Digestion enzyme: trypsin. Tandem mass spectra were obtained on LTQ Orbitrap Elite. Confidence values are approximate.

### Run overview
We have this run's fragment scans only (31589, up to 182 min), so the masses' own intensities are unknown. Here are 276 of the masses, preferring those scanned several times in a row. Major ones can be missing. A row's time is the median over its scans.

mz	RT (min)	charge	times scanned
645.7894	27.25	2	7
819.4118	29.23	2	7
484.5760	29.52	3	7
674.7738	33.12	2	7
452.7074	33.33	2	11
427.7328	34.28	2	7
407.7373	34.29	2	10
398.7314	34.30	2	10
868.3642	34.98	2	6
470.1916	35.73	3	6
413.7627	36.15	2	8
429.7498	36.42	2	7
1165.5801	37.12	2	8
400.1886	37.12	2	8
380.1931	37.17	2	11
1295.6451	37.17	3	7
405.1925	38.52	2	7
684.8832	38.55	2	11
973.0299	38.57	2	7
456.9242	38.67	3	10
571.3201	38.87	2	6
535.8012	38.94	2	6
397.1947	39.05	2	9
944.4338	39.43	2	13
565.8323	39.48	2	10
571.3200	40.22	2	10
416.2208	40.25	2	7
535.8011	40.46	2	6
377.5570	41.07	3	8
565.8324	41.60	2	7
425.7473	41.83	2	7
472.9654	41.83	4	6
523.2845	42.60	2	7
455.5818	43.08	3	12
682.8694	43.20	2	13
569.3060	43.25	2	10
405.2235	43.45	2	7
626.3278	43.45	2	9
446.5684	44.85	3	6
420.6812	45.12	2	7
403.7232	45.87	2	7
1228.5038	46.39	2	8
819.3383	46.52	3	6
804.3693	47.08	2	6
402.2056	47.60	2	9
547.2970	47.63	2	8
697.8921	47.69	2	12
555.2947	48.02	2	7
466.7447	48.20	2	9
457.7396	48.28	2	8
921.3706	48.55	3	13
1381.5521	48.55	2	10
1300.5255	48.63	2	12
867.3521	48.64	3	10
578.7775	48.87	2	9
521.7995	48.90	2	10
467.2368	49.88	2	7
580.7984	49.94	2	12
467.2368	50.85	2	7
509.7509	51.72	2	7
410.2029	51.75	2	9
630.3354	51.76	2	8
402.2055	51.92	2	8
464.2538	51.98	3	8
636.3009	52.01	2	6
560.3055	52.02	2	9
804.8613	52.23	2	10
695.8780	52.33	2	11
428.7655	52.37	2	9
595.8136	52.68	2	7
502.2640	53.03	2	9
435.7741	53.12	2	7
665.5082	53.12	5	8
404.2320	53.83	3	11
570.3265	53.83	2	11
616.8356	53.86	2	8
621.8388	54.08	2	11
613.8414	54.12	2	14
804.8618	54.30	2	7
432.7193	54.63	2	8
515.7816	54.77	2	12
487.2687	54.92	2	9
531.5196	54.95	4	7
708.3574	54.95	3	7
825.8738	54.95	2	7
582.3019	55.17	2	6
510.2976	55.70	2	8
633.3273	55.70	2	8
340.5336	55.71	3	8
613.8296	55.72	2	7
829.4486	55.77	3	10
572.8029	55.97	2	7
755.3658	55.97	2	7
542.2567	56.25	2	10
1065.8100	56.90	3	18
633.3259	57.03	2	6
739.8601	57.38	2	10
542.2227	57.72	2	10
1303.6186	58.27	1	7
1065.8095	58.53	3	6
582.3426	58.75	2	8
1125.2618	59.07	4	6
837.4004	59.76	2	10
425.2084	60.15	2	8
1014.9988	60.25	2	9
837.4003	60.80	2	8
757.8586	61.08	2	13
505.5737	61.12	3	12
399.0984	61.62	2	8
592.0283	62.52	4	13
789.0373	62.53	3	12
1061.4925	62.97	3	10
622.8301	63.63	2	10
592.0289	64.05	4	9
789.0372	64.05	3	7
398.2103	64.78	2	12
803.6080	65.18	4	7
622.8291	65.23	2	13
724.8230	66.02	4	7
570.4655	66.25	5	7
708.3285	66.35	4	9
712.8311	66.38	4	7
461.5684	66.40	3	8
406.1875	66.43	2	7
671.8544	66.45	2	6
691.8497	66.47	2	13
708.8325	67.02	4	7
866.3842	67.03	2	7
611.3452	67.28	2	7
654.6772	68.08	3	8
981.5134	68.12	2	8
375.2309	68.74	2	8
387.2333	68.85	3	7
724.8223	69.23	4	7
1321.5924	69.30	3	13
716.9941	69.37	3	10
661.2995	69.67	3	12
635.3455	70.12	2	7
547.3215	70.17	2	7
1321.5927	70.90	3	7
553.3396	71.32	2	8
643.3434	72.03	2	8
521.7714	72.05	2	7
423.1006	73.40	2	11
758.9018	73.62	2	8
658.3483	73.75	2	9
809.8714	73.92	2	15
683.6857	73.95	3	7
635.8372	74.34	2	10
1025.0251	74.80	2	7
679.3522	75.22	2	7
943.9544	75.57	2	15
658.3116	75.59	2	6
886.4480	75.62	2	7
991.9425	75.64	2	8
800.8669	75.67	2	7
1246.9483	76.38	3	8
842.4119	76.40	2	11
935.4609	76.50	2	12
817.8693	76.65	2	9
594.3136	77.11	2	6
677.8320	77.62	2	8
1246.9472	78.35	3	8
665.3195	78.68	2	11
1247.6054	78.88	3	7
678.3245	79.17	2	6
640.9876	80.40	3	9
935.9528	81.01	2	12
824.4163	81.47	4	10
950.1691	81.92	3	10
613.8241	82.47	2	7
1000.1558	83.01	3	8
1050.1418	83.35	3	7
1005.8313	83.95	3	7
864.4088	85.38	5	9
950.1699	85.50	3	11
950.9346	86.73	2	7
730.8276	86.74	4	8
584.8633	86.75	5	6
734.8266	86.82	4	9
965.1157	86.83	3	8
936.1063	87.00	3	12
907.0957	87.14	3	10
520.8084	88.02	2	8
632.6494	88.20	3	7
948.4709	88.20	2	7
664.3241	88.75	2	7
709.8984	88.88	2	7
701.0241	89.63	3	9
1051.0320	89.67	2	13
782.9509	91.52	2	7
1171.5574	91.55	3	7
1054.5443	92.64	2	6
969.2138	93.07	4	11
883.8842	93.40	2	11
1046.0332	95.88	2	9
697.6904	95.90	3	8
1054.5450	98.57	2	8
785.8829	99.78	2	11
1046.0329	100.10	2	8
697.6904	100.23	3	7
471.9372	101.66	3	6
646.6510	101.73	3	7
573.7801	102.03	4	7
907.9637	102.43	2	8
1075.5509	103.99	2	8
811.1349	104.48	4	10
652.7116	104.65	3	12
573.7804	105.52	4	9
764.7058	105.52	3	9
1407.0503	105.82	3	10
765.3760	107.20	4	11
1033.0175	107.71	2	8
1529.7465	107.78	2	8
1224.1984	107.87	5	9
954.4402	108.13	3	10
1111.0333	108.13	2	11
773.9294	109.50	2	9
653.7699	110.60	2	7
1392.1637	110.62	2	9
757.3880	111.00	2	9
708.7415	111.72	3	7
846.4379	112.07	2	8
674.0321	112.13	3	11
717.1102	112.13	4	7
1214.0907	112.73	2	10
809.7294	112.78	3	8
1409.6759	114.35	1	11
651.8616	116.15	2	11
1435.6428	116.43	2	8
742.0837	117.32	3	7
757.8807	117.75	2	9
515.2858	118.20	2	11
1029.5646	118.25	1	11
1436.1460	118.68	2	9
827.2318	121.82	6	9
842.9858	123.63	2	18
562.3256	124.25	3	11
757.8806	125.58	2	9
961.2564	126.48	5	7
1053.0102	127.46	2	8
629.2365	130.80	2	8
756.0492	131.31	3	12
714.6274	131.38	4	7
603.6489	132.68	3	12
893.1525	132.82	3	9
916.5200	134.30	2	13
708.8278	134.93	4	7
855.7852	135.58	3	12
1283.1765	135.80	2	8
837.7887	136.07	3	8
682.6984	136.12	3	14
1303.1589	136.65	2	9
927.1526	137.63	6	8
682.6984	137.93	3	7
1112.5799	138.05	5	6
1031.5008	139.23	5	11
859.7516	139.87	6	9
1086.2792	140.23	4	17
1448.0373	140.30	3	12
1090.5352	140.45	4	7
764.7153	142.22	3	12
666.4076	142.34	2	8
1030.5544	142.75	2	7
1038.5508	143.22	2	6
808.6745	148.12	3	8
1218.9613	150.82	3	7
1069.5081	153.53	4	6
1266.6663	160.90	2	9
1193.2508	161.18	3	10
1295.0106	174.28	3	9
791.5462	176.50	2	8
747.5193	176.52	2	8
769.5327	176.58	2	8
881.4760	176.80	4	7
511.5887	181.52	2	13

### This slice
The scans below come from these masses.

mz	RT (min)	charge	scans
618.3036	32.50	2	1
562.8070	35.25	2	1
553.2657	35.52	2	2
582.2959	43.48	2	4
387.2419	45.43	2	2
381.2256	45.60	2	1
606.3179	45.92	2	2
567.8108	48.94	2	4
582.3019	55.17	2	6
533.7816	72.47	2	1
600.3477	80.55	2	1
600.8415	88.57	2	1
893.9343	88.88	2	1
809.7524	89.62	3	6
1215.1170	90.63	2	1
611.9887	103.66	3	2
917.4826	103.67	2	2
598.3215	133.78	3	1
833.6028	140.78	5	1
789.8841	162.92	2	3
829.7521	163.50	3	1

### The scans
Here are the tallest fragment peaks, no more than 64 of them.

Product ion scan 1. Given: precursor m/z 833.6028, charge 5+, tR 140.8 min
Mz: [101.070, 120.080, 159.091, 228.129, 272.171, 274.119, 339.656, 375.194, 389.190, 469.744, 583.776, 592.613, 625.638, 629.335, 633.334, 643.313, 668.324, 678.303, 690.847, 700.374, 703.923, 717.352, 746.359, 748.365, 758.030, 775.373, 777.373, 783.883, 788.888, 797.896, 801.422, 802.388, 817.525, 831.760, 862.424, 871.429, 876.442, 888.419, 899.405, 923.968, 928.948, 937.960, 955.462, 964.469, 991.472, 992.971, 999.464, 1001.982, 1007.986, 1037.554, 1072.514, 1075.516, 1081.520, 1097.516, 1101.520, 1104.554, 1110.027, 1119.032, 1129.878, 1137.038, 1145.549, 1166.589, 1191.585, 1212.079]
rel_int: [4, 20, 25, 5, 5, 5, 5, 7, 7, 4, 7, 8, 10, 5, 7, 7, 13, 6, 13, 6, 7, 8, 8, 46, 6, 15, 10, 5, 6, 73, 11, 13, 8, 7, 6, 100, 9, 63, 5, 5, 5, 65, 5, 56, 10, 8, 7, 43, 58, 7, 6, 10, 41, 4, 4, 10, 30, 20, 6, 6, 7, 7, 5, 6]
What each peak is: -
Peptide matches: not identified

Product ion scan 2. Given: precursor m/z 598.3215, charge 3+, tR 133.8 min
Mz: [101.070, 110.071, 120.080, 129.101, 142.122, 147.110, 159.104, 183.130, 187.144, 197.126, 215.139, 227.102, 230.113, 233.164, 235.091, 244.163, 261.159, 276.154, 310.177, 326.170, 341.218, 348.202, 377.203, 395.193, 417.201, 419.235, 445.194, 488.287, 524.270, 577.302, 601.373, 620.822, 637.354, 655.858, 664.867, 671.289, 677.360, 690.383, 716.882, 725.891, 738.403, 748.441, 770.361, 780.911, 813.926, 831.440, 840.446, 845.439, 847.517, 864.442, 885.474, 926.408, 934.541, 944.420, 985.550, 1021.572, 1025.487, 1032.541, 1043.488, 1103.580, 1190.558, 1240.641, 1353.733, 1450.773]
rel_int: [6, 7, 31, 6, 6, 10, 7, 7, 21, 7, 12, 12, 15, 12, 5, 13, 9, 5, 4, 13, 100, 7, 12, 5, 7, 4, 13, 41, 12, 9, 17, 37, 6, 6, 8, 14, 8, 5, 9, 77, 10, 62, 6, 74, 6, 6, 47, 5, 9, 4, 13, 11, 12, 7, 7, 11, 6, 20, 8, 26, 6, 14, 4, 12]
What each peak is:
101.070	imm(Q)
110.071	imm(H)
120.080	imm(F)
129.101	y1-H2O
187.144	a2
197.126	b2-H2O
215.139	b2
230.113	internal TQ
233.164	internal LF-CO
261.159	internal LF
276.154	y2
310.177	y5-H2O 2+
326.170	b3-NH3
348.202	internal PLH
377.203	y3
524.270	y4
620.822	y10 2+
637.354	y5
677.360	y11 2+
690.383	b6
716.882	y12-H2O 2+
725.891	y12 2+
738.403	y6
780.911	y13-H2O 2+
831.440	y14-H2O 2+
840.446	y14 2+
885.474	y7
1032.541	y8
1103.580	y9
1240.641	y10
1353.733	y11
1450.773	y12
Peptide matches: {"ITQPLHAFFTLFTEK": "90%"}

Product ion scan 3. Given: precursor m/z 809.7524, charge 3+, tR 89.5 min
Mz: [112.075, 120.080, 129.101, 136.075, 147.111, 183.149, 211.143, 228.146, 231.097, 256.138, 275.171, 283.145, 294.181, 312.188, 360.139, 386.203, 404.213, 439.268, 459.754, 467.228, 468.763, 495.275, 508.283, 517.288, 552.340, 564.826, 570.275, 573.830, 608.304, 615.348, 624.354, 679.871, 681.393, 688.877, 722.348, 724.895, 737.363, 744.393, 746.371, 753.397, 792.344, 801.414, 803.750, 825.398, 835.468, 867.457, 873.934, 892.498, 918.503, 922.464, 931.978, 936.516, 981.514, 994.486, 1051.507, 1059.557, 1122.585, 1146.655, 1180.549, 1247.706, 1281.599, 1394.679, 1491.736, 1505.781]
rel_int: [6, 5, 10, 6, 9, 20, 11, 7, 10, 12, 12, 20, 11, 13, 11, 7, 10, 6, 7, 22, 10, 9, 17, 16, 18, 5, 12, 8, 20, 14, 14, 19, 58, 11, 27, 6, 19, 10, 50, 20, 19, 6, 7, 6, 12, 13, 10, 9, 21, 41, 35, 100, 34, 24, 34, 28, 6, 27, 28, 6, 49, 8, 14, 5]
What each peak is:
120.080	imm(F)
129.101	y1-H2O
147.111	y1
183.149	internal PI-CO
211.143	internal PI
231.097	internal TE
275.171	y2
360.139	internal TEE
386.203	y3-H2O
404.213	y3
439.268	b5
459.754	b10-H2O 2+
468.763	b10 2+
508.283	b11-H2O 2+
517.288	b11 2+
564.826	b12-H2O 2+
570.275	internal PITEE
573.830	b12 2+
608.304	y5
615.348	b13-H2O 2+
624.354	b13 2+
679.871	b14-H2O 2+
681.393	b7
688.877	b14 2+
722.348	y6
737.363	y13-H2O 2+
744.393	b15-H2O 2+
746.371	y13 2+
753.397	b15 2+
803.750	precursor-H2O 3+
825.398	y15 2+
835.468	b9
873.934	y16 2+
918.503	b10-H2O
922.464	y8
936.516	b10
1051.507	y9
1146.655	b12
1180.549	y10
1247.706	b13
1281.599	y11
1394.679	y12
1491.736	y13
1505.781	b15
Peptide matches: {"KPAAAIEPGTPITEELSNGFEQK": "99%"}

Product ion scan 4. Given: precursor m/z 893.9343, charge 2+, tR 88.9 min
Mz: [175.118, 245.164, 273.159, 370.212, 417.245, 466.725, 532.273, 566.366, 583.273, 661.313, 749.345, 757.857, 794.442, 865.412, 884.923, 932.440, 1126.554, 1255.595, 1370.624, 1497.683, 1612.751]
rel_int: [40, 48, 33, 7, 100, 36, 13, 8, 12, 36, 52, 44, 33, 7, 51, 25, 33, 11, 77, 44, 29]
What each peak is:
175.118	y1
245.164	a2
273.159	b2
370.212	b3
417.245	y3
466.725	y7 2+
532.273	y4
583.273	internal PIEQD
661.313	y5
749.345	y12-NH3 2+
757.857	y12 2+
884.923	precursor-H2O 2+
932.440	y7
1126.554	b9
1255.595	b10
1370.624	b11
1497.683	y12-NH3
1612.751	b13
Peptide matches: {"[+26.0157]-VFPIEQDRDEDLER": "75%"}

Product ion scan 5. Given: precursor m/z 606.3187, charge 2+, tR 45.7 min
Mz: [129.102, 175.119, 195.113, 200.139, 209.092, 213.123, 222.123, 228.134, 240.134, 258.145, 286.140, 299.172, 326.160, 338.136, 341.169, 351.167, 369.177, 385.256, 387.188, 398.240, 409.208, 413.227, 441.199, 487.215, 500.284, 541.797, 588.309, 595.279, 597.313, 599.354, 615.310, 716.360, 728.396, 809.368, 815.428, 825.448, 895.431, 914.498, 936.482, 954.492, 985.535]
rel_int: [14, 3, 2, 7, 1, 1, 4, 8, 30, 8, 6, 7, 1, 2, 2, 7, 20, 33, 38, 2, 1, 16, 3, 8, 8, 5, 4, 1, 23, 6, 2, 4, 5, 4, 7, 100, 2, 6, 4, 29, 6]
What each peak is:
175.119	y1
240.134	b2-H2O
258.145	b2
369.177	b3-H2O
385.256	y3
387.188	b3
413.227	y7 2+
441.199	internal PEVD
500.284	y4
541.797	y9 2+
595.279	b5-H2O
597.313	precursor-H2O 2+
599.354	y5
728.396	y6
809.368	b7-H2O
825.448	y7
936.482	y8-H2O
954.492	y8
Peptide matches: {"EKEPEVDPLR": "99%"}

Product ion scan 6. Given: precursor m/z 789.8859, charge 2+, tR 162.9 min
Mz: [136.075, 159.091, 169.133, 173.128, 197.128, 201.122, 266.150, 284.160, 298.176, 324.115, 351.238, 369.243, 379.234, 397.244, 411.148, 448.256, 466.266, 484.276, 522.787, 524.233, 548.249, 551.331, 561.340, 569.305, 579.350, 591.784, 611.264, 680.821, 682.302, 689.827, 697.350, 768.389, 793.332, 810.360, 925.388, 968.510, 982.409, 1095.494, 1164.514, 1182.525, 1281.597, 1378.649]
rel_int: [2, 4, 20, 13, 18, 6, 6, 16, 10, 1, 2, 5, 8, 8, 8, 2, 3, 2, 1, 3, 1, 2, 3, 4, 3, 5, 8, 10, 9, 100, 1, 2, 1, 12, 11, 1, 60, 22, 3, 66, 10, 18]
What each peak is:
169.133	internal PV-CO
173.128	a2
197.128	internal PV
201.122	b2
266.150	internal PVS-H2O
284.160	internal PVS
298.176	b3
324.115	y2
379.234	b4-H2O
397.244	b4
411.148	y3
466.266	b5-H2O
484.276	b5
524.233	y4
548.249	y10 2+
579.350	b6-H2O
611.264	y5
680.821	y13-H2O 2+
682.302	y6
689.827	y13 2+
793.332	y7-NH3
810.360	y7
925.388	y8
968.510	b10
982.409	y9
1095.494	y10
1164.514	y11-H2O
1182.525	y11
1281.597	y12
1378.649	y13
Peptide matches: {"SLPVSLGDQASISC[+45.9877]R": "99%"}

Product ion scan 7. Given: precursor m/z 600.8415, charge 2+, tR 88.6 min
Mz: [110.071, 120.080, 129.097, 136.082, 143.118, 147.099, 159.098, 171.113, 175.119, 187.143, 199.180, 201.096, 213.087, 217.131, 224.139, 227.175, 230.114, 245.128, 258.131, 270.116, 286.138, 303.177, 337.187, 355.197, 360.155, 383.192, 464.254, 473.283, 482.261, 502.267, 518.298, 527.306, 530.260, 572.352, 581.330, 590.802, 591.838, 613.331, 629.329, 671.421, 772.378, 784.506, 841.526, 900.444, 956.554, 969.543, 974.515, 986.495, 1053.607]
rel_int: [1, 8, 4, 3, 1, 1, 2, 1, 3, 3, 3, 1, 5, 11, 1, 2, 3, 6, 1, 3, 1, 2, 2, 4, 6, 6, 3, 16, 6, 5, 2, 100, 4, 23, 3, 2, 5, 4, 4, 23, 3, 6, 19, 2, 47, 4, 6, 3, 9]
What each peak is:
120.080	imm(F)
143.118	internal GL-CO
171.113	internal GL
175.119	y1
213.087	internal PN[+0.9840]
217.131	a2
245.128	b2
286.138	internal N[+0.9840]GL
303.177	y2
360.155	b3
383.192	internal PN[+0.9840]GL
473.283	y4
482.261	internal PN[+0.9840]GLV
502.267	a5
527.306	y10 2+
530.260	b5
572.352	y5
581.330	internal PN[+0.9840]GLVV
591.838	precursor-H2O 2+
629.329	b6
671.421	y6
784.506	y7
841.526	y8
956.554	y9
1053.607	y10
Peptide matches: {"FPN[+0.9840]GLVVGIQR": "99%"}

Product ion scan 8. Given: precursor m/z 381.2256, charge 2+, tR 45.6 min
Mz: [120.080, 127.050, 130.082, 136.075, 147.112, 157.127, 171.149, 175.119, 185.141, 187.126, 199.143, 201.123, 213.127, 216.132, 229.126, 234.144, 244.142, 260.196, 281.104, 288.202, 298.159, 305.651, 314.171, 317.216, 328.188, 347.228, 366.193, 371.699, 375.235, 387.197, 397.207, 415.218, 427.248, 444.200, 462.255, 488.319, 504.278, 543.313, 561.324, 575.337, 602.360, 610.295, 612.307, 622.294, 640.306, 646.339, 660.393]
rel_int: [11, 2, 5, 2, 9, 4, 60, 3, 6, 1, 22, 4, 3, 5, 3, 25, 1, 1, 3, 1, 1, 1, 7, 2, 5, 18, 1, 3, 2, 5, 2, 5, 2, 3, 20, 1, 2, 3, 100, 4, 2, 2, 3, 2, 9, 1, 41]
What each peak is:
147.112	y1
171.149	internal VV-CO
199.143	internal VV
201.123	b2
216.132	y2-H2O
234.144	y2
314.171	internal VVD
328.188	internal VDL
347.228	y3
397.207	b4-H2O
415.218	b4
462.255	y4
543.313	y5-H2O
561.324	y5
660.393	y6
Peptide matches: {"TVVDLSK": "95%"}

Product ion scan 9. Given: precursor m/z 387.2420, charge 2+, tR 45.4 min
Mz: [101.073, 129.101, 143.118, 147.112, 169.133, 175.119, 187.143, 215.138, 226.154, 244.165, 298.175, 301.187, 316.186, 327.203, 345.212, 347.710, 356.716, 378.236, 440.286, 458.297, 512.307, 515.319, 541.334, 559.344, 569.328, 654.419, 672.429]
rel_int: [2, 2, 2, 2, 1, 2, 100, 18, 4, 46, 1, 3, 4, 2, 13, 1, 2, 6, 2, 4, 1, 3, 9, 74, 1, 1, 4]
What each peak is:
129.101	y1-H2O
147.112	y1
187.143	a2
215.138	b2
226.154	y2-H2O
244.165	y2
298.175	b3-H2O
316.186	b3
327.203	y3-H2O
345.212	y3
378.236	precursor-H2O 2+
440.286	y4-H2O
458.297	y4
512.307	b5-H2O
541.334	y5-H2O
559.344	y5
654.419	y6-H2O
672.429	y6
Peptide matches: {"TITLTPK": "99%"}

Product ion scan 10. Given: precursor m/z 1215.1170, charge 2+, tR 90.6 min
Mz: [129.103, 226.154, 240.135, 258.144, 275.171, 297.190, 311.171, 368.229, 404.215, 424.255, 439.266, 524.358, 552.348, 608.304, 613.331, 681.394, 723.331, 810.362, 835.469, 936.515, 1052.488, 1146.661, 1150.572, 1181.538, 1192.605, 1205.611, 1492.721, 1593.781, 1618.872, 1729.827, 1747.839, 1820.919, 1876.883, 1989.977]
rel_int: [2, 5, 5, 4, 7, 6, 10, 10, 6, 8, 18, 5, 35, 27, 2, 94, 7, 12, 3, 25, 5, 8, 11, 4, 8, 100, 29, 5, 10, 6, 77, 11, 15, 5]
What each peak is:
129.103	y1-H2O
226.154	b2
240.135	internal PAA
258.144	y2-NH3
275.171	y2
297.190	b3
311.171	internal PAAA
368.229	b4
404.215	y3
424.255	internal PAAAI
439.266	b5
524.358	a6
552.348	b6
608.304	y5
681.394	b7
723.331	y6
810.362	y7
835.469	b9
936.515	b10
1052.488	y9
1146.661	b12
1150.572	y22 2+
1181.538	y10
1205.611	precursor-H2O 2+
1492.721	y13
1593.781	y14
1618.872	b16
1729.827	y16-H2O
1747.839	y16
1820.919	b18
1876.883	y17
1989.977	y18
Peptide matches: {"KPAAAIEPGTPITEELSN[+0.9840]GFEQK at M+1": "90%"}

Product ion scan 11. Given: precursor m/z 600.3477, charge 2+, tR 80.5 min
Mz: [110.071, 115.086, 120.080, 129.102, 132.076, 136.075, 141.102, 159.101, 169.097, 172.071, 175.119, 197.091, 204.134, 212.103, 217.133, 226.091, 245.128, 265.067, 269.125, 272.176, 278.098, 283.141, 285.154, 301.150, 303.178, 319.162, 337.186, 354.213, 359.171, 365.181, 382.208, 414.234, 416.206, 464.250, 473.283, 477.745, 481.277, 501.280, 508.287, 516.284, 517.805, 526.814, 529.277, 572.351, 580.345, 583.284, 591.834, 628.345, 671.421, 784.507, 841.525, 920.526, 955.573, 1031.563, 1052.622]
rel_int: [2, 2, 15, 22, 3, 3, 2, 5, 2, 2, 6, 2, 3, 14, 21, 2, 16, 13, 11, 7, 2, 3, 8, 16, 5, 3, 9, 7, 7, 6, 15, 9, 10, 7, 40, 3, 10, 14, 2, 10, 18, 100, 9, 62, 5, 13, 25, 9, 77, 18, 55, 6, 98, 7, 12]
Against scan 7, this peptide measures about 0.99 Da lighter. The peaks in common include scan 7's b2, y1, y2, y4, y5, y6, y7 and y8. Shifted by that mass: scan 7's b3 to 359.171, b5 to 529.277, b6 to 628.345, y9 to 955.573, y10 to 1052.622.
What each peak is:
120.080	imm(F)
172.071	internal NG
175.119	y1
212.103	internal PN
217.133	a2
245.128	b2
269.125	internal PNG
285.154	internal NGL
303.178	y2
359.171	b3
382.208	internal PNGL
473.283	y4
481.277	internal PNGLV
501.280	a5
526.814	y10 2+
529.277	b5
572.351	y5
580.345	internal PNGLVV
591.834	precursor-NH3 2+
628.345	b6
671.421	y6
784.507	y7
841.525	y8
955.573	y9
1052.622	y10
Peptide matches: {"FPNGLVVGIQR": "99%"}

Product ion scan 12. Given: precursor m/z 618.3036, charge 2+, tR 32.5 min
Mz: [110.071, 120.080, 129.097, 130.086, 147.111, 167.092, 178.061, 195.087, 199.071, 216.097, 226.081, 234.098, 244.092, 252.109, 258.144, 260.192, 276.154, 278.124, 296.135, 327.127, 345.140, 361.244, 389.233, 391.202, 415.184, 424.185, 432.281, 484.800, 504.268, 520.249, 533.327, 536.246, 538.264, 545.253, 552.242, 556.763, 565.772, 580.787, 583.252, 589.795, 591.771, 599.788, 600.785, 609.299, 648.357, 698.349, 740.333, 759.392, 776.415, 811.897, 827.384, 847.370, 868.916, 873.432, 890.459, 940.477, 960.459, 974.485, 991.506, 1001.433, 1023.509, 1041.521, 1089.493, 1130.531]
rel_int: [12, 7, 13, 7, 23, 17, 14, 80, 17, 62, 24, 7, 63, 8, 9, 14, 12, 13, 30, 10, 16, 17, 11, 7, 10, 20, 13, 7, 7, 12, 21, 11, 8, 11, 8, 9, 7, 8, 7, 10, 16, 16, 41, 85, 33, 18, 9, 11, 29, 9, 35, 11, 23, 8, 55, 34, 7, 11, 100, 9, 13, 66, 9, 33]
What each peak is:
110.071	imm(H)
130.086	y1-NH3
147.111	y1
167.092	a2
195.087	b2
258.144	y2-H2O
276.154	y2
278.124	b3-H2O
296.135	b3
389.233	y3
391.202	b4-H2O
415.184	b8-H2O 2+
424.185	b8 2+
504.268	y4
520.249	b5-H2O
536.246	b10-H2O 2+
538.264	b5
545.253	b10 2+
580.787	y10-H2O 2+
589.795	y10 2+
609.299	precursor-H2O 2+
698.349	y6
827.384	y7
847.370	b8
940.477	y8
960.459	b9
1023.509	y9-H2O
1041.521	y9
1089.493	b10
Peptide matches: {"GHTIEGHDIEK": "99%"}

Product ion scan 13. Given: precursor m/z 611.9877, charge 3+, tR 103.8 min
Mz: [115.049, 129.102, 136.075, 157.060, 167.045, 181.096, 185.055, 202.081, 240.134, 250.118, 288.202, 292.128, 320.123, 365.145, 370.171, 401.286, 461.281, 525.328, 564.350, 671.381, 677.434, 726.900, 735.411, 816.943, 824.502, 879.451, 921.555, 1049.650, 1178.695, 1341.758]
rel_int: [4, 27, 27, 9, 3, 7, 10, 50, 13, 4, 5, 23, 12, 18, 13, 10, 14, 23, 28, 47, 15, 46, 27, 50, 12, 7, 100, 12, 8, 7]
What each peak is:
136.075	imm(Y)
185.055	b2-NH3
202.081	b2
288.202	y2
292.128	internal YQ
365.145	b3
401.286	y3
461.281	y7 2+
525.328	y8 2+
564.350	y4
671.381	y10 2+
677.434	y5
726.900	y11-NH3 2+
735.411	y11 2+
816.943	y12 2+
824.502	y6
921.555	y7
1049.650	y8
1178.695	y9
1341.758	y10
Peptide matches: {"SNYQYEKPFLYLLR": "99%"}

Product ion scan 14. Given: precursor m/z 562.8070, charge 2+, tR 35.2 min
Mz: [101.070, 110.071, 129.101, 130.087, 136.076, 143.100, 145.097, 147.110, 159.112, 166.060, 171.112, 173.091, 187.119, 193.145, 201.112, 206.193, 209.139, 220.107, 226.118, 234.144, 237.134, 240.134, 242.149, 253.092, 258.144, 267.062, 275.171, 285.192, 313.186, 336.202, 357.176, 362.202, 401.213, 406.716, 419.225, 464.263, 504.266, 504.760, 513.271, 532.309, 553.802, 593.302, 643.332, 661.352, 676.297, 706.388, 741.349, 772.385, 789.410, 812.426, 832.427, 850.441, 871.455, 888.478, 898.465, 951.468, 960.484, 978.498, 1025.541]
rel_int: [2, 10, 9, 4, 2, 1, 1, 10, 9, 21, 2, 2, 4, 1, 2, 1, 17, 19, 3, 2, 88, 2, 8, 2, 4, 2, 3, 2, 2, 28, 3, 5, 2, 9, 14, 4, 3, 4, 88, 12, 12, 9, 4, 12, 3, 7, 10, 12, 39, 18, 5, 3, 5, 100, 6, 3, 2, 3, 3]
What each peak is:
101.070	imm(Q)
110.071	imm(H)
129.101	y1-H2O
130.087	y1-NH3
171.112	internal IG
209.139	a2
237.134	b2
258.144	y2-NH3
275.171	y2
336.202	b3
357.176	internal VQE
362.202	y3
401.213	y4-H2O
419.225	y4
464.263	b4
504.266	y9-H2O 2+
504.760	y9-NH3 2+
513.271	y9 2+
532.309	y5
553.802	precursor-H2O 2+
593.302	b5
661.352	y6
706.388	b6
772.385	y7-NH3
789.410	y7
832.427	b8-H2O
850.441	b8
871.455	y8-NH3
888.478	y8
960.484	b9-H2O
978.498	b9
1025.541	y9
Peptide matches: {"VHVQEIGSQK": "99%"}

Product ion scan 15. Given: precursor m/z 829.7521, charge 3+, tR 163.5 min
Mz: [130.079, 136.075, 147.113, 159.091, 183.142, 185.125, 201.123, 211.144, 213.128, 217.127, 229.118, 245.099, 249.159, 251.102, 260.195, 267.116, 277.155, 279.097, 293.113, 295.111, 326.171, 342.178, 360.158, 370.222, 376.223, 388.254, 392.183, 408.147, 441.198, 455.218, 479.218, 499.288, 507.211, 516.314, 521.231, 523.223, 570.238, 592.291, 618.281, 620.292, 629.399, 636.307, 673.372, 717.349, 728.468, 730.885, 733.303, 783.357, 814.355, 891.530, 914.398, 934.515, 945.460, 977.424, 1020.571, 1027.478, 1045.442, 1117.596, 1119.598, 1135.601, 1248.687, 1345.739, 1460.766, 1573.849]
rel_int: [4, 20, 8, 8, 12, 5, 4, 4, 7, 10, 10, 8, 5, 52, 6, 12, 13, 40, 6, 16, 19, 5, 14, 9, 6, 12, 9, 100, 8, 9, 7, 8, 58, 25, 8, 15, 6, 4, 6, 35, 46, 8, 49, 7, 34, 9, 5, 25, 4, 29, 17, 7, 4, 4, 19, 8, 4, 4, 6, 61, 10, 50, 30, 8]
What each peak is:
136.075	imm(Y)
147.113	y1
201.123	internal EV-CO
211.144	internal PI
229.118	internal EV
249.159	internal IY-CO
251.102	a2
260.195	y2
267.116	internal YM-CO
277.155	internal IY
279.097	b2
293.113	internal YE
295.111	internal YM
326.171	internal IDP
360.158	internal MID
376.223	internal VIY
388.254	y3
392.183	internal YEV
441.198	internal DPID
499.288	y4-NH3
507.211	b4
516.314	y4
523.223	internal YMID
618.281	internal PIDEY
620.292	b5
629.399	y5
673.372	y11 2+
717.349	internal PIDEYV
728.468	y6
730.885	y12 2+
783.357	b6
891.530	y7
914.398	b7
1020.571	y8
1027.478	b8
1117.596	y9-H2O
1135.601	y9
1248.687	y10
1345.739	y11
1460.766	y12
1573.849	y13
Peptide matches: {"DYEVIYMIDPIDEYVIQQLK": "50%", "DYEVLYMIDPIDEYVIQQLK": "50%"}
The I/L forms fit the peaks equally well.

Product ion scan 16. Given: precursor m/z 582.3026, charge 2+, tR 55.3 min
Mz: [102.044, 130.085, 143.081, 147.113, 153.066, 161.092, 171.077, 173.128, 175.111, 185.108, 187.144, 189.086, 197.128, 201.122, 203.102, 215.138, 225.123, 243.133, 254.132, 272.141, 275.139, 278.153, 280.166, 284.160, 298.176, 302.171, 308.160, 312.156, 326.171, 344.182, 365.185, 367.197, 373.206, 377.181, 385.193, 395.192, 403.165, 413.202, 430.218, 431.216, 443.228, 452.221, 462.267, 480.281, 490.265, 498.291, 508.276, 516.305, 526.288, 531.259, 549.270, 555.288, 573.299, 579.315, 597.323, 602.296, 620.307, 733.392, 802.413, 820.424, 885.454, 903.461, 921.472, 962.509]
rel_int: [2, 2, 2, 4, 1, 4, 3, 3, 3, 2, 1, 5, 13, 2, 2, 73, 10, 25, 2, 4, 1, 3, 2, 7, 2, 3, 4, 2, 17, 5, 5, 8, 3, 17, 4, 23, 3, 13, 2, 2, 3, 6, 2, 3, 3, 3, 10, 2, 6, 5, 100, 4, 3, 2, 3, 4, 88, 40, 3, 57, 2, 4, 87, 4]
What each peak is:
130.085	y1-NH3
147.113	y1
161.092	internal TS-CO
171.077	internal TS-H2O
173.128	internal SL-CO
189.086	internal TS
201.122	internal SL
215.138	a2
225.123	b2-H2O
243.133	b2
275.139	y5 2+
278.153	y2
284.160	internal LTS-H2O
302.171	internal LTS
326.171	b3-H2O
344.182	b3
365.185	y3
367.197	y7 2+
373.206	internal TSLA
403.165	internal PSSM
413.202	b4-H2O
431.216	b4
452.221	y4
526.288	b5-H2O
531.259	y5-H2O
549.270	y5
573.299	precursor-H2O 2+
597.323	b6-H2O
602.296	y6-H2O
620.307	y6
733.392	y7
802.413	y8-H2O
820.424	y8
903.461	y9-H2O
921.472	y9
Peptide matches: {"ELTSLAPSSMK": "99%"}

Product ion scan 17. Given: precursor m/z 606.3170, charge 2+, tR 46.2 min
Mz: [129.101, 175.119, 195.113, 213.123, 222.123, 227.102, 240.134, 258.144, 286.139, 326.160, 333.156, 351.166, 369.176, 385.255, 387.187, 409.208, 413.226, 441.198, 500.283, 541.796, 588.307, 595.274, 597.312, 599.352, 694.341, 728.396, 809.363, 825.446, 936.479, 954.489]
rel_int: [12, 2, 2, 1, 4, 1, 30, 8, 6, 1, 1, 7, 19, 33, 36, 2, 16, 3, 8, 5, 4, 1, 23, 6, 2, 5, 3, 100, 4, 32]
The same precursor as scan 5 and at about the same time. The peaks in common include that scan's y3, y4, y5, y6, y7, y7 2+, y8 and y9 2+.
What each peak is:
175.119	y1
227.102	internal EP
240.134	b2-H2O
258.144	b2
369.176	b3-H2O
385.255	y3
387.187	b3
413.226	y7 2+
441.198	internal PEVD
500.283	y4
541.796	y9 2+
595.274	b5-H2O
597.312	precursor-H2O 2+
599.352	y5
694.341	b6-H2O
728.396	y6
809.363	b7-H2O
825.446	y7
936.479	y8-H2O
954.489	y8
Peptide matches: {"EKEPEVDPLR": "99%"}

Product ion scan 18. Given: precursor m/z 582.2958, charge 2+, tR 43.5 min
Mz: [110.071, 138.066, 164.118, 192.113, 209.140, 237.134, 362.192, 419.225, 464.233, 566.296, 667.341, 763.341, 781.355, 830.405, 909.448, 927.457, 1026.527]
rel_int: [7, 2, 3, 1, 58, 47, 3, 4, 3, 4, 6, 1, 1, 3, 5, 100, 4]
What each peak is:
110.071	imm(H)
209.140	a2
237.134	b2
419.225	y5
464.233	y9 2+
566.296	y6
667.341	y7
830.405	y8
909.448	y9-H2O
927.457	y9
1026.527	y10
Peptide matches: {"HVPYTFGGGTK": "99%"}

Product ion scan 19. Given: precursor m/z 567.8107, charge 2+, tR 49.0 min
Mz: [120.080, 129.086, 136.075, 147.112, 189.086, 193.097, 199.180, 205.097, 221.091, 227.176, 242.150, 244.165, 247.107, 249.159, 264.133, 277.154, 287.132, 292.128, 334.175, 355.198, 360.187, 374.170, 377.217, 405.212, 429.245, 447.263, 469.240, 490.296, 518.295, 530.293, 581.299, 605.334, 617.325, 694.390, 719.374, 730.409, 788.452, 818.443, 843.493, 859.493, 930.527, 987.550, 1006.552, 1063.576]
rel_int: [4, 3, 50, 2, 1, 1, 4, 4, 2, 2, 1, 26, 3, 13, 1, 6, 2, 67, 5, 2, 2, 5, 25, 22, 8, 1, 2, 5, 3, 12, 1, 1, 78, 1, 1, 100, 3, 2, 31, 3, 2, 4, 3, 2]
What each peak is:
136.075	imm(Y)
147.112	y1
189.086	internal ST
193.097	internal GY-CO
199.180	internal II-CO
221.091	internal GY
227.176	internal II
244.165	y2
249.159	internal YI-CO
264.133	a3
277.154	internal YI
292.128	b3
334.175	internal GYI
355.198	y3-NH3
377.217	a4
405.212	b4
429.245	y4
447.263	internal GYII
518.295	b5
530.293	y5
605.334	b6
617.325	y6
730.409	y7
843.493	y8
1006.552	y9
1063.576	y10
Peptide matches: {"AGYIISTGQPK": "99%"}

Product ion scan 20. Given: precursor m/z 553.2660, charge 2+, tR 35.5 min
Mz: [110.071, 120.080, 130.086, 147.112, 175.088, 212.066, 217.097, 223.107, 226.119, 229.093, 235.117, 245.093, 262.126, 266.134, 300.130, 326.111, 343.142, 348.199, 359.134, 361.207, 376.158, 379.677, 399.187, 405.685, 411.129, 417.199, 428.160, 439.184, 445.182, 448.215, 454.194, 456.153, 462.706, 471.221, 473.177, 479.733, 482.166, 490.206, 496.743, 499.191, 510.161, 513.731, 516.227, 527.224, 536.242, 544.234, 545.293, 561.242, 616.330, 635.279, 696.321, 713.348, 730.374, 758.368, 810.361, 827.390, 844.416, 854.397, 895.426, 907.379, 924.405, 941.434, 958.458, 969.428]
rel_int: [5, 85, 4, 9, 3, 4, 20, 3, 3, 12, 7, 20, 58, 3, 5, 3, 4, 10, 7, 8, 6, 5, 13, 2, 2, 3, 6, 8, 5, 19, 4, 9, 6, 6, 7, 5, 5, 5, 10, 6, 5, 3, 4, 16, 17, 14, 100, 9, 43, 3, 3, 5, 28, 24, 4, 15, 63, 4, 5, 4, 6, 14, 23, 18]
What each peak is:
120.080	imm(F)
130.086	y1-NH3
147.112	y1
229.093	internal NN
245.093	b2-NH3
300.130	internal NNA
359.134	b3-NH3
361.207	y3
376.158	b3
399.187	internal PSVD
471.221	y9-NH3 2+
473.177	b4-NH3
479.733	y9 2+
490.206	b4
545.293	y5
561.242	b5
616.330	y6
713.348	y7-NH3
730.374	y7
827.390	y8-NH3
844.416	y8
941.434	y9-NH3
958.458	y9
Peptide matches: {"FNNNAPSVDK": "99%"}

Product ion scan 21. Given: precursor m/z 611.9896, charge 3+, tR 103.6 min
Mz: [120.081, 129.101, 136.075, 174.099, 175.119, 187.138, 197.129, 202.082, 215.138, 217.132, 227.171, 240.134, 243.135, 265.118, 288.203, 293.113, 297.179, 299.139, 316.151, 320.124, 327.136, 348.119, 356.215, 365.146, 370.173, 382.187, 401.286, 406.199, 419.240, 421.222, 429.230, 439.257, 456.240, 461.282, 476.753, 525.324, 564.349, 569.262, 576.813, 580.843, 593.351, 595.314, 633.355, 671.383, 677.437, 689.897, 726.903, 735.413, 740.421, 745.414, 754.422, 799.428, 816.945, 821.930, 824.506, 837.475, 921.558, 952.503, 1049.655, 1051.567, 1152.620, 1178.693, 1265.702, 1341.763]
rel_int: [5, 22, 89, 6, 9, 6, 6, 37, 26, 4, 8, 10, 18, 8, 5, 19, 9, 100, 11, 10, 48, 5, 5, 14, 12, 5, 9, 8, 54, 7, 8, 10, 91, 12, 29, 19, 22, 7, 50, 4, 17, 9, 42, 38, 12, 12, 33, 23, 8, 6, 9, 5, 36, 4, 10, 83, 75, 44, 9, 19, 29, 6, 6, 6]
The same precursor as scan 13 and at about the same time. Shared peaks include scan 13's y7 2+, y8, y8 2+, y9, y10, y10 2+, y11 2+ and y12 2+.
What each peak is:
120.081	imm(F)
136.075	imm(Y)
175.119	y1
202.082	b2
288.203	y2
348.119	b3-NH3
365.146	b3
401.286	y3
461.282	y7 2+
525.324	y8 2+
564.349	y4
580.843	y9-H2O 2+
671.383	y10 2+
677.437	y5
726.903	y11-NH3 2+
735.413	y11 2+
816.945	y12 2+
824.506	y6
921.558	y7
1049.655	y8
1178.693	y9
1341.763	y10
Peptide matches: {"SNYQYEKPFLYLLR": "99%"}

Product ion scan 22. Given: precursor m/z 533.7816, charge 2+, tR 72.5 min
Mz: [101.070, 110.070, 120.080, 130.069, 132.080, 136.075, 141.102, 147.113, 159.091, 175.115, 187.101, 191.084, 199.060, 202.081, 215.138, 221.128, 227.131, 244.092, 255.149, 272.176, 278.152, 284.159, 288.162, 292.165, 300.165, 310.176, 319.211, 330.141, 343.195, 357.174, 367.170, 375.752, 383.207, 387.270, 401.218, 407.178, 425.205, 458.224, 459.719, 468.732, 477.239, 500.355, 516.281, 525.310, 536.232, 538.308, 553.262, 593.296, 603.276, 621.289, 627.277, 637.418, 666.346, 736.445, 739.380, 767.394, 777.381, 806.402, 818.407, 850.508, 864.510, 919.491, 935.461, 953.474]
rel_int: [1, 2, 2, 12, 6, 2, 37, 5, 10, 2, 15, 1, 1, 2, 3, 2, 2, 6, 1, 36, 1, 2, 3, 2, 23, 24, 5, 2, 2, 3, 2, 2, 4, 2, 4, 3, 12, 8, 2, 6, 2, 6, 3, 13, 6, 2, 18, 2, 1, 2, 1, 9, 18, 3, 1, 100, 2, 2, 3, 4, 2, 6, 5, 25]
What each peak is:
101.070	imm(Q)
136.075	imm(Y)
147.113	y1
159.091	imm(W)
215.138	internal TI
244.092	internal QD
272.176	a2
292.165	y2-H2O
310.176	y2
343.195	internal TIQ
357.174	internal IQD
383.207	b3-H2O
401.218	b3
425.205	y3
458.224	internal TIQD
477.239	y7 2+
536.232	y4-NH3
553.262	y4
666.346	y5
739.380	b6-H2O
767.394	y6
935.461	y7-H2O
953.474	y7
Peptide matches: {"LWTIQDYK": "99%"}

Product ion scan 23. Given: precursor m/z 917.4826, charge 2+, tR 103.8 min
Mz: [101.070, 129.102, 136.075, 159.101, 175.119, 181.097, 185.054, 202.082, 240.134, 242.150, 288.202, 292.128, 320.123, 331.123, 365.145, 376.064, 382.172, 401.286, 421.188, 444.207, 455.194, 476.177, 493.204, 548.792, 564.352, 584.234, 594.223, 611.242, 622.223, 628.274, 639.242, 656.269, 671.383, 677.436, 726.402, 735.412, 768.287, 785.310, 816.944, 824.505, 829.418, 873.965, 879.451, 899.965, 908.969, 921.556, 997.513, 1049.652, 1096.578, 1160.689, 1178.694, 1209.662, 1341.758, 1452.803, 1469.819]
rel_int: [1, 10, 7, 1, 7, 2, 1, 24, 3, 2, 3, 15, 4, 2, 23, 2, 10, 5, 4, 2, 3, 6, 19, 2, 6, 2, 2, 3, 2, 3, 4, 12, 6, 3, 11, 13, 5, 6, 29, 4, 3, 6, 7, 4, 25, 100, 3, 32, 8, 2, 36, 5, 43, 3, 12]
Same neutral mass as scan 21, in a different charge state and at about the same time. Shared peaks include that scan's y6, y7, y8, y9, y10, y10 2+, y11 2+ and y12 2+.
What each peak is:
101.070	imm(Q)
136.075	imm(Y)
175.119	y1
185.054	b2-NH3
202.082	b2
288.202	y2
292.128	internal YQ
365.145	b3
401.286	y3
455.194	internal YQY
476.177	b4-NH3
493.204	b4
564.352	y4
584.234	internal YQYE
628.274	a5
639.242	b5-NH3
656.269	b5
671.383	y10 2+
677.436	y5
726.402	y11-H2O 2+
735.412	y11 2+
768.287	b6-NH3
785.310	b6
816.944	y12 2+
824.505	y6
873.965	y13 2+
908.969	precursor-NH3 2+
921.556	y7
1049.652	y8
1160.689	y9-H2O
1178.694	y9
1341.758	y10
1452.803	y11-NH3
1469.819	y11
Peptide matches: {"SNYQYEKPFLYLLR": "99%"}

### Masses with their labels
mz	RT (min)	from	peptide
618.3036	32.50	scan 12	GHTIEGHDIEK
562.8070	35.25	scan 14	VHVQEIGSQK
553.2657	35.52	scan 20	FNNNAPSVDK
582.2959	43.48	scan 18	HVPYTFGGGTK
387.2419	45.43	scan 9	TITLTPK
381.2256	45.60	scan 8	TVVDLSK
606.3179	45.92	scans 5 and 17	EKEPEVDPLR
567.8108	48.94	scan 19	AGYIISTGQPK
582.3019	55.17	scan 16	ELTSLAPSSMK
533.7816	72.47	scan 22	LWTIQDYK
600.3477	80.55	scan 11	FPNGLVVGIQR
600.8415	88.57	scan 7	FPN[+0.9840]GLVVGIQR
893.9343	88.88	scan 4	[+26.0157]-VFPIEQDRDEDLER (uncertain)
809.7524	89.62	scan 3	KPAAAIEPGTPITEELSNGFEQK
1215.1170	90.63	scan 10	KPAAAIEPGTPITEELSN[+0.9840]GFEQK at M+1
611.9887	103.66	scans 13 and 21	SNYQYEKPFLYLLR
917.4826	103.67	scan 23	SNYQYEKPFLYLLR
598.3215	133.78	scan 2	ITQPLHAFFTLFTEK
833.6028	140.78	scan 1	unknown
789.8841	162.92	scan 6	SLPVSLGDQASISC[+45.9877]R
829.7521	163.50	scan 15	DYEVIYMIDPIDEYVIQQLK (I or L uncertain)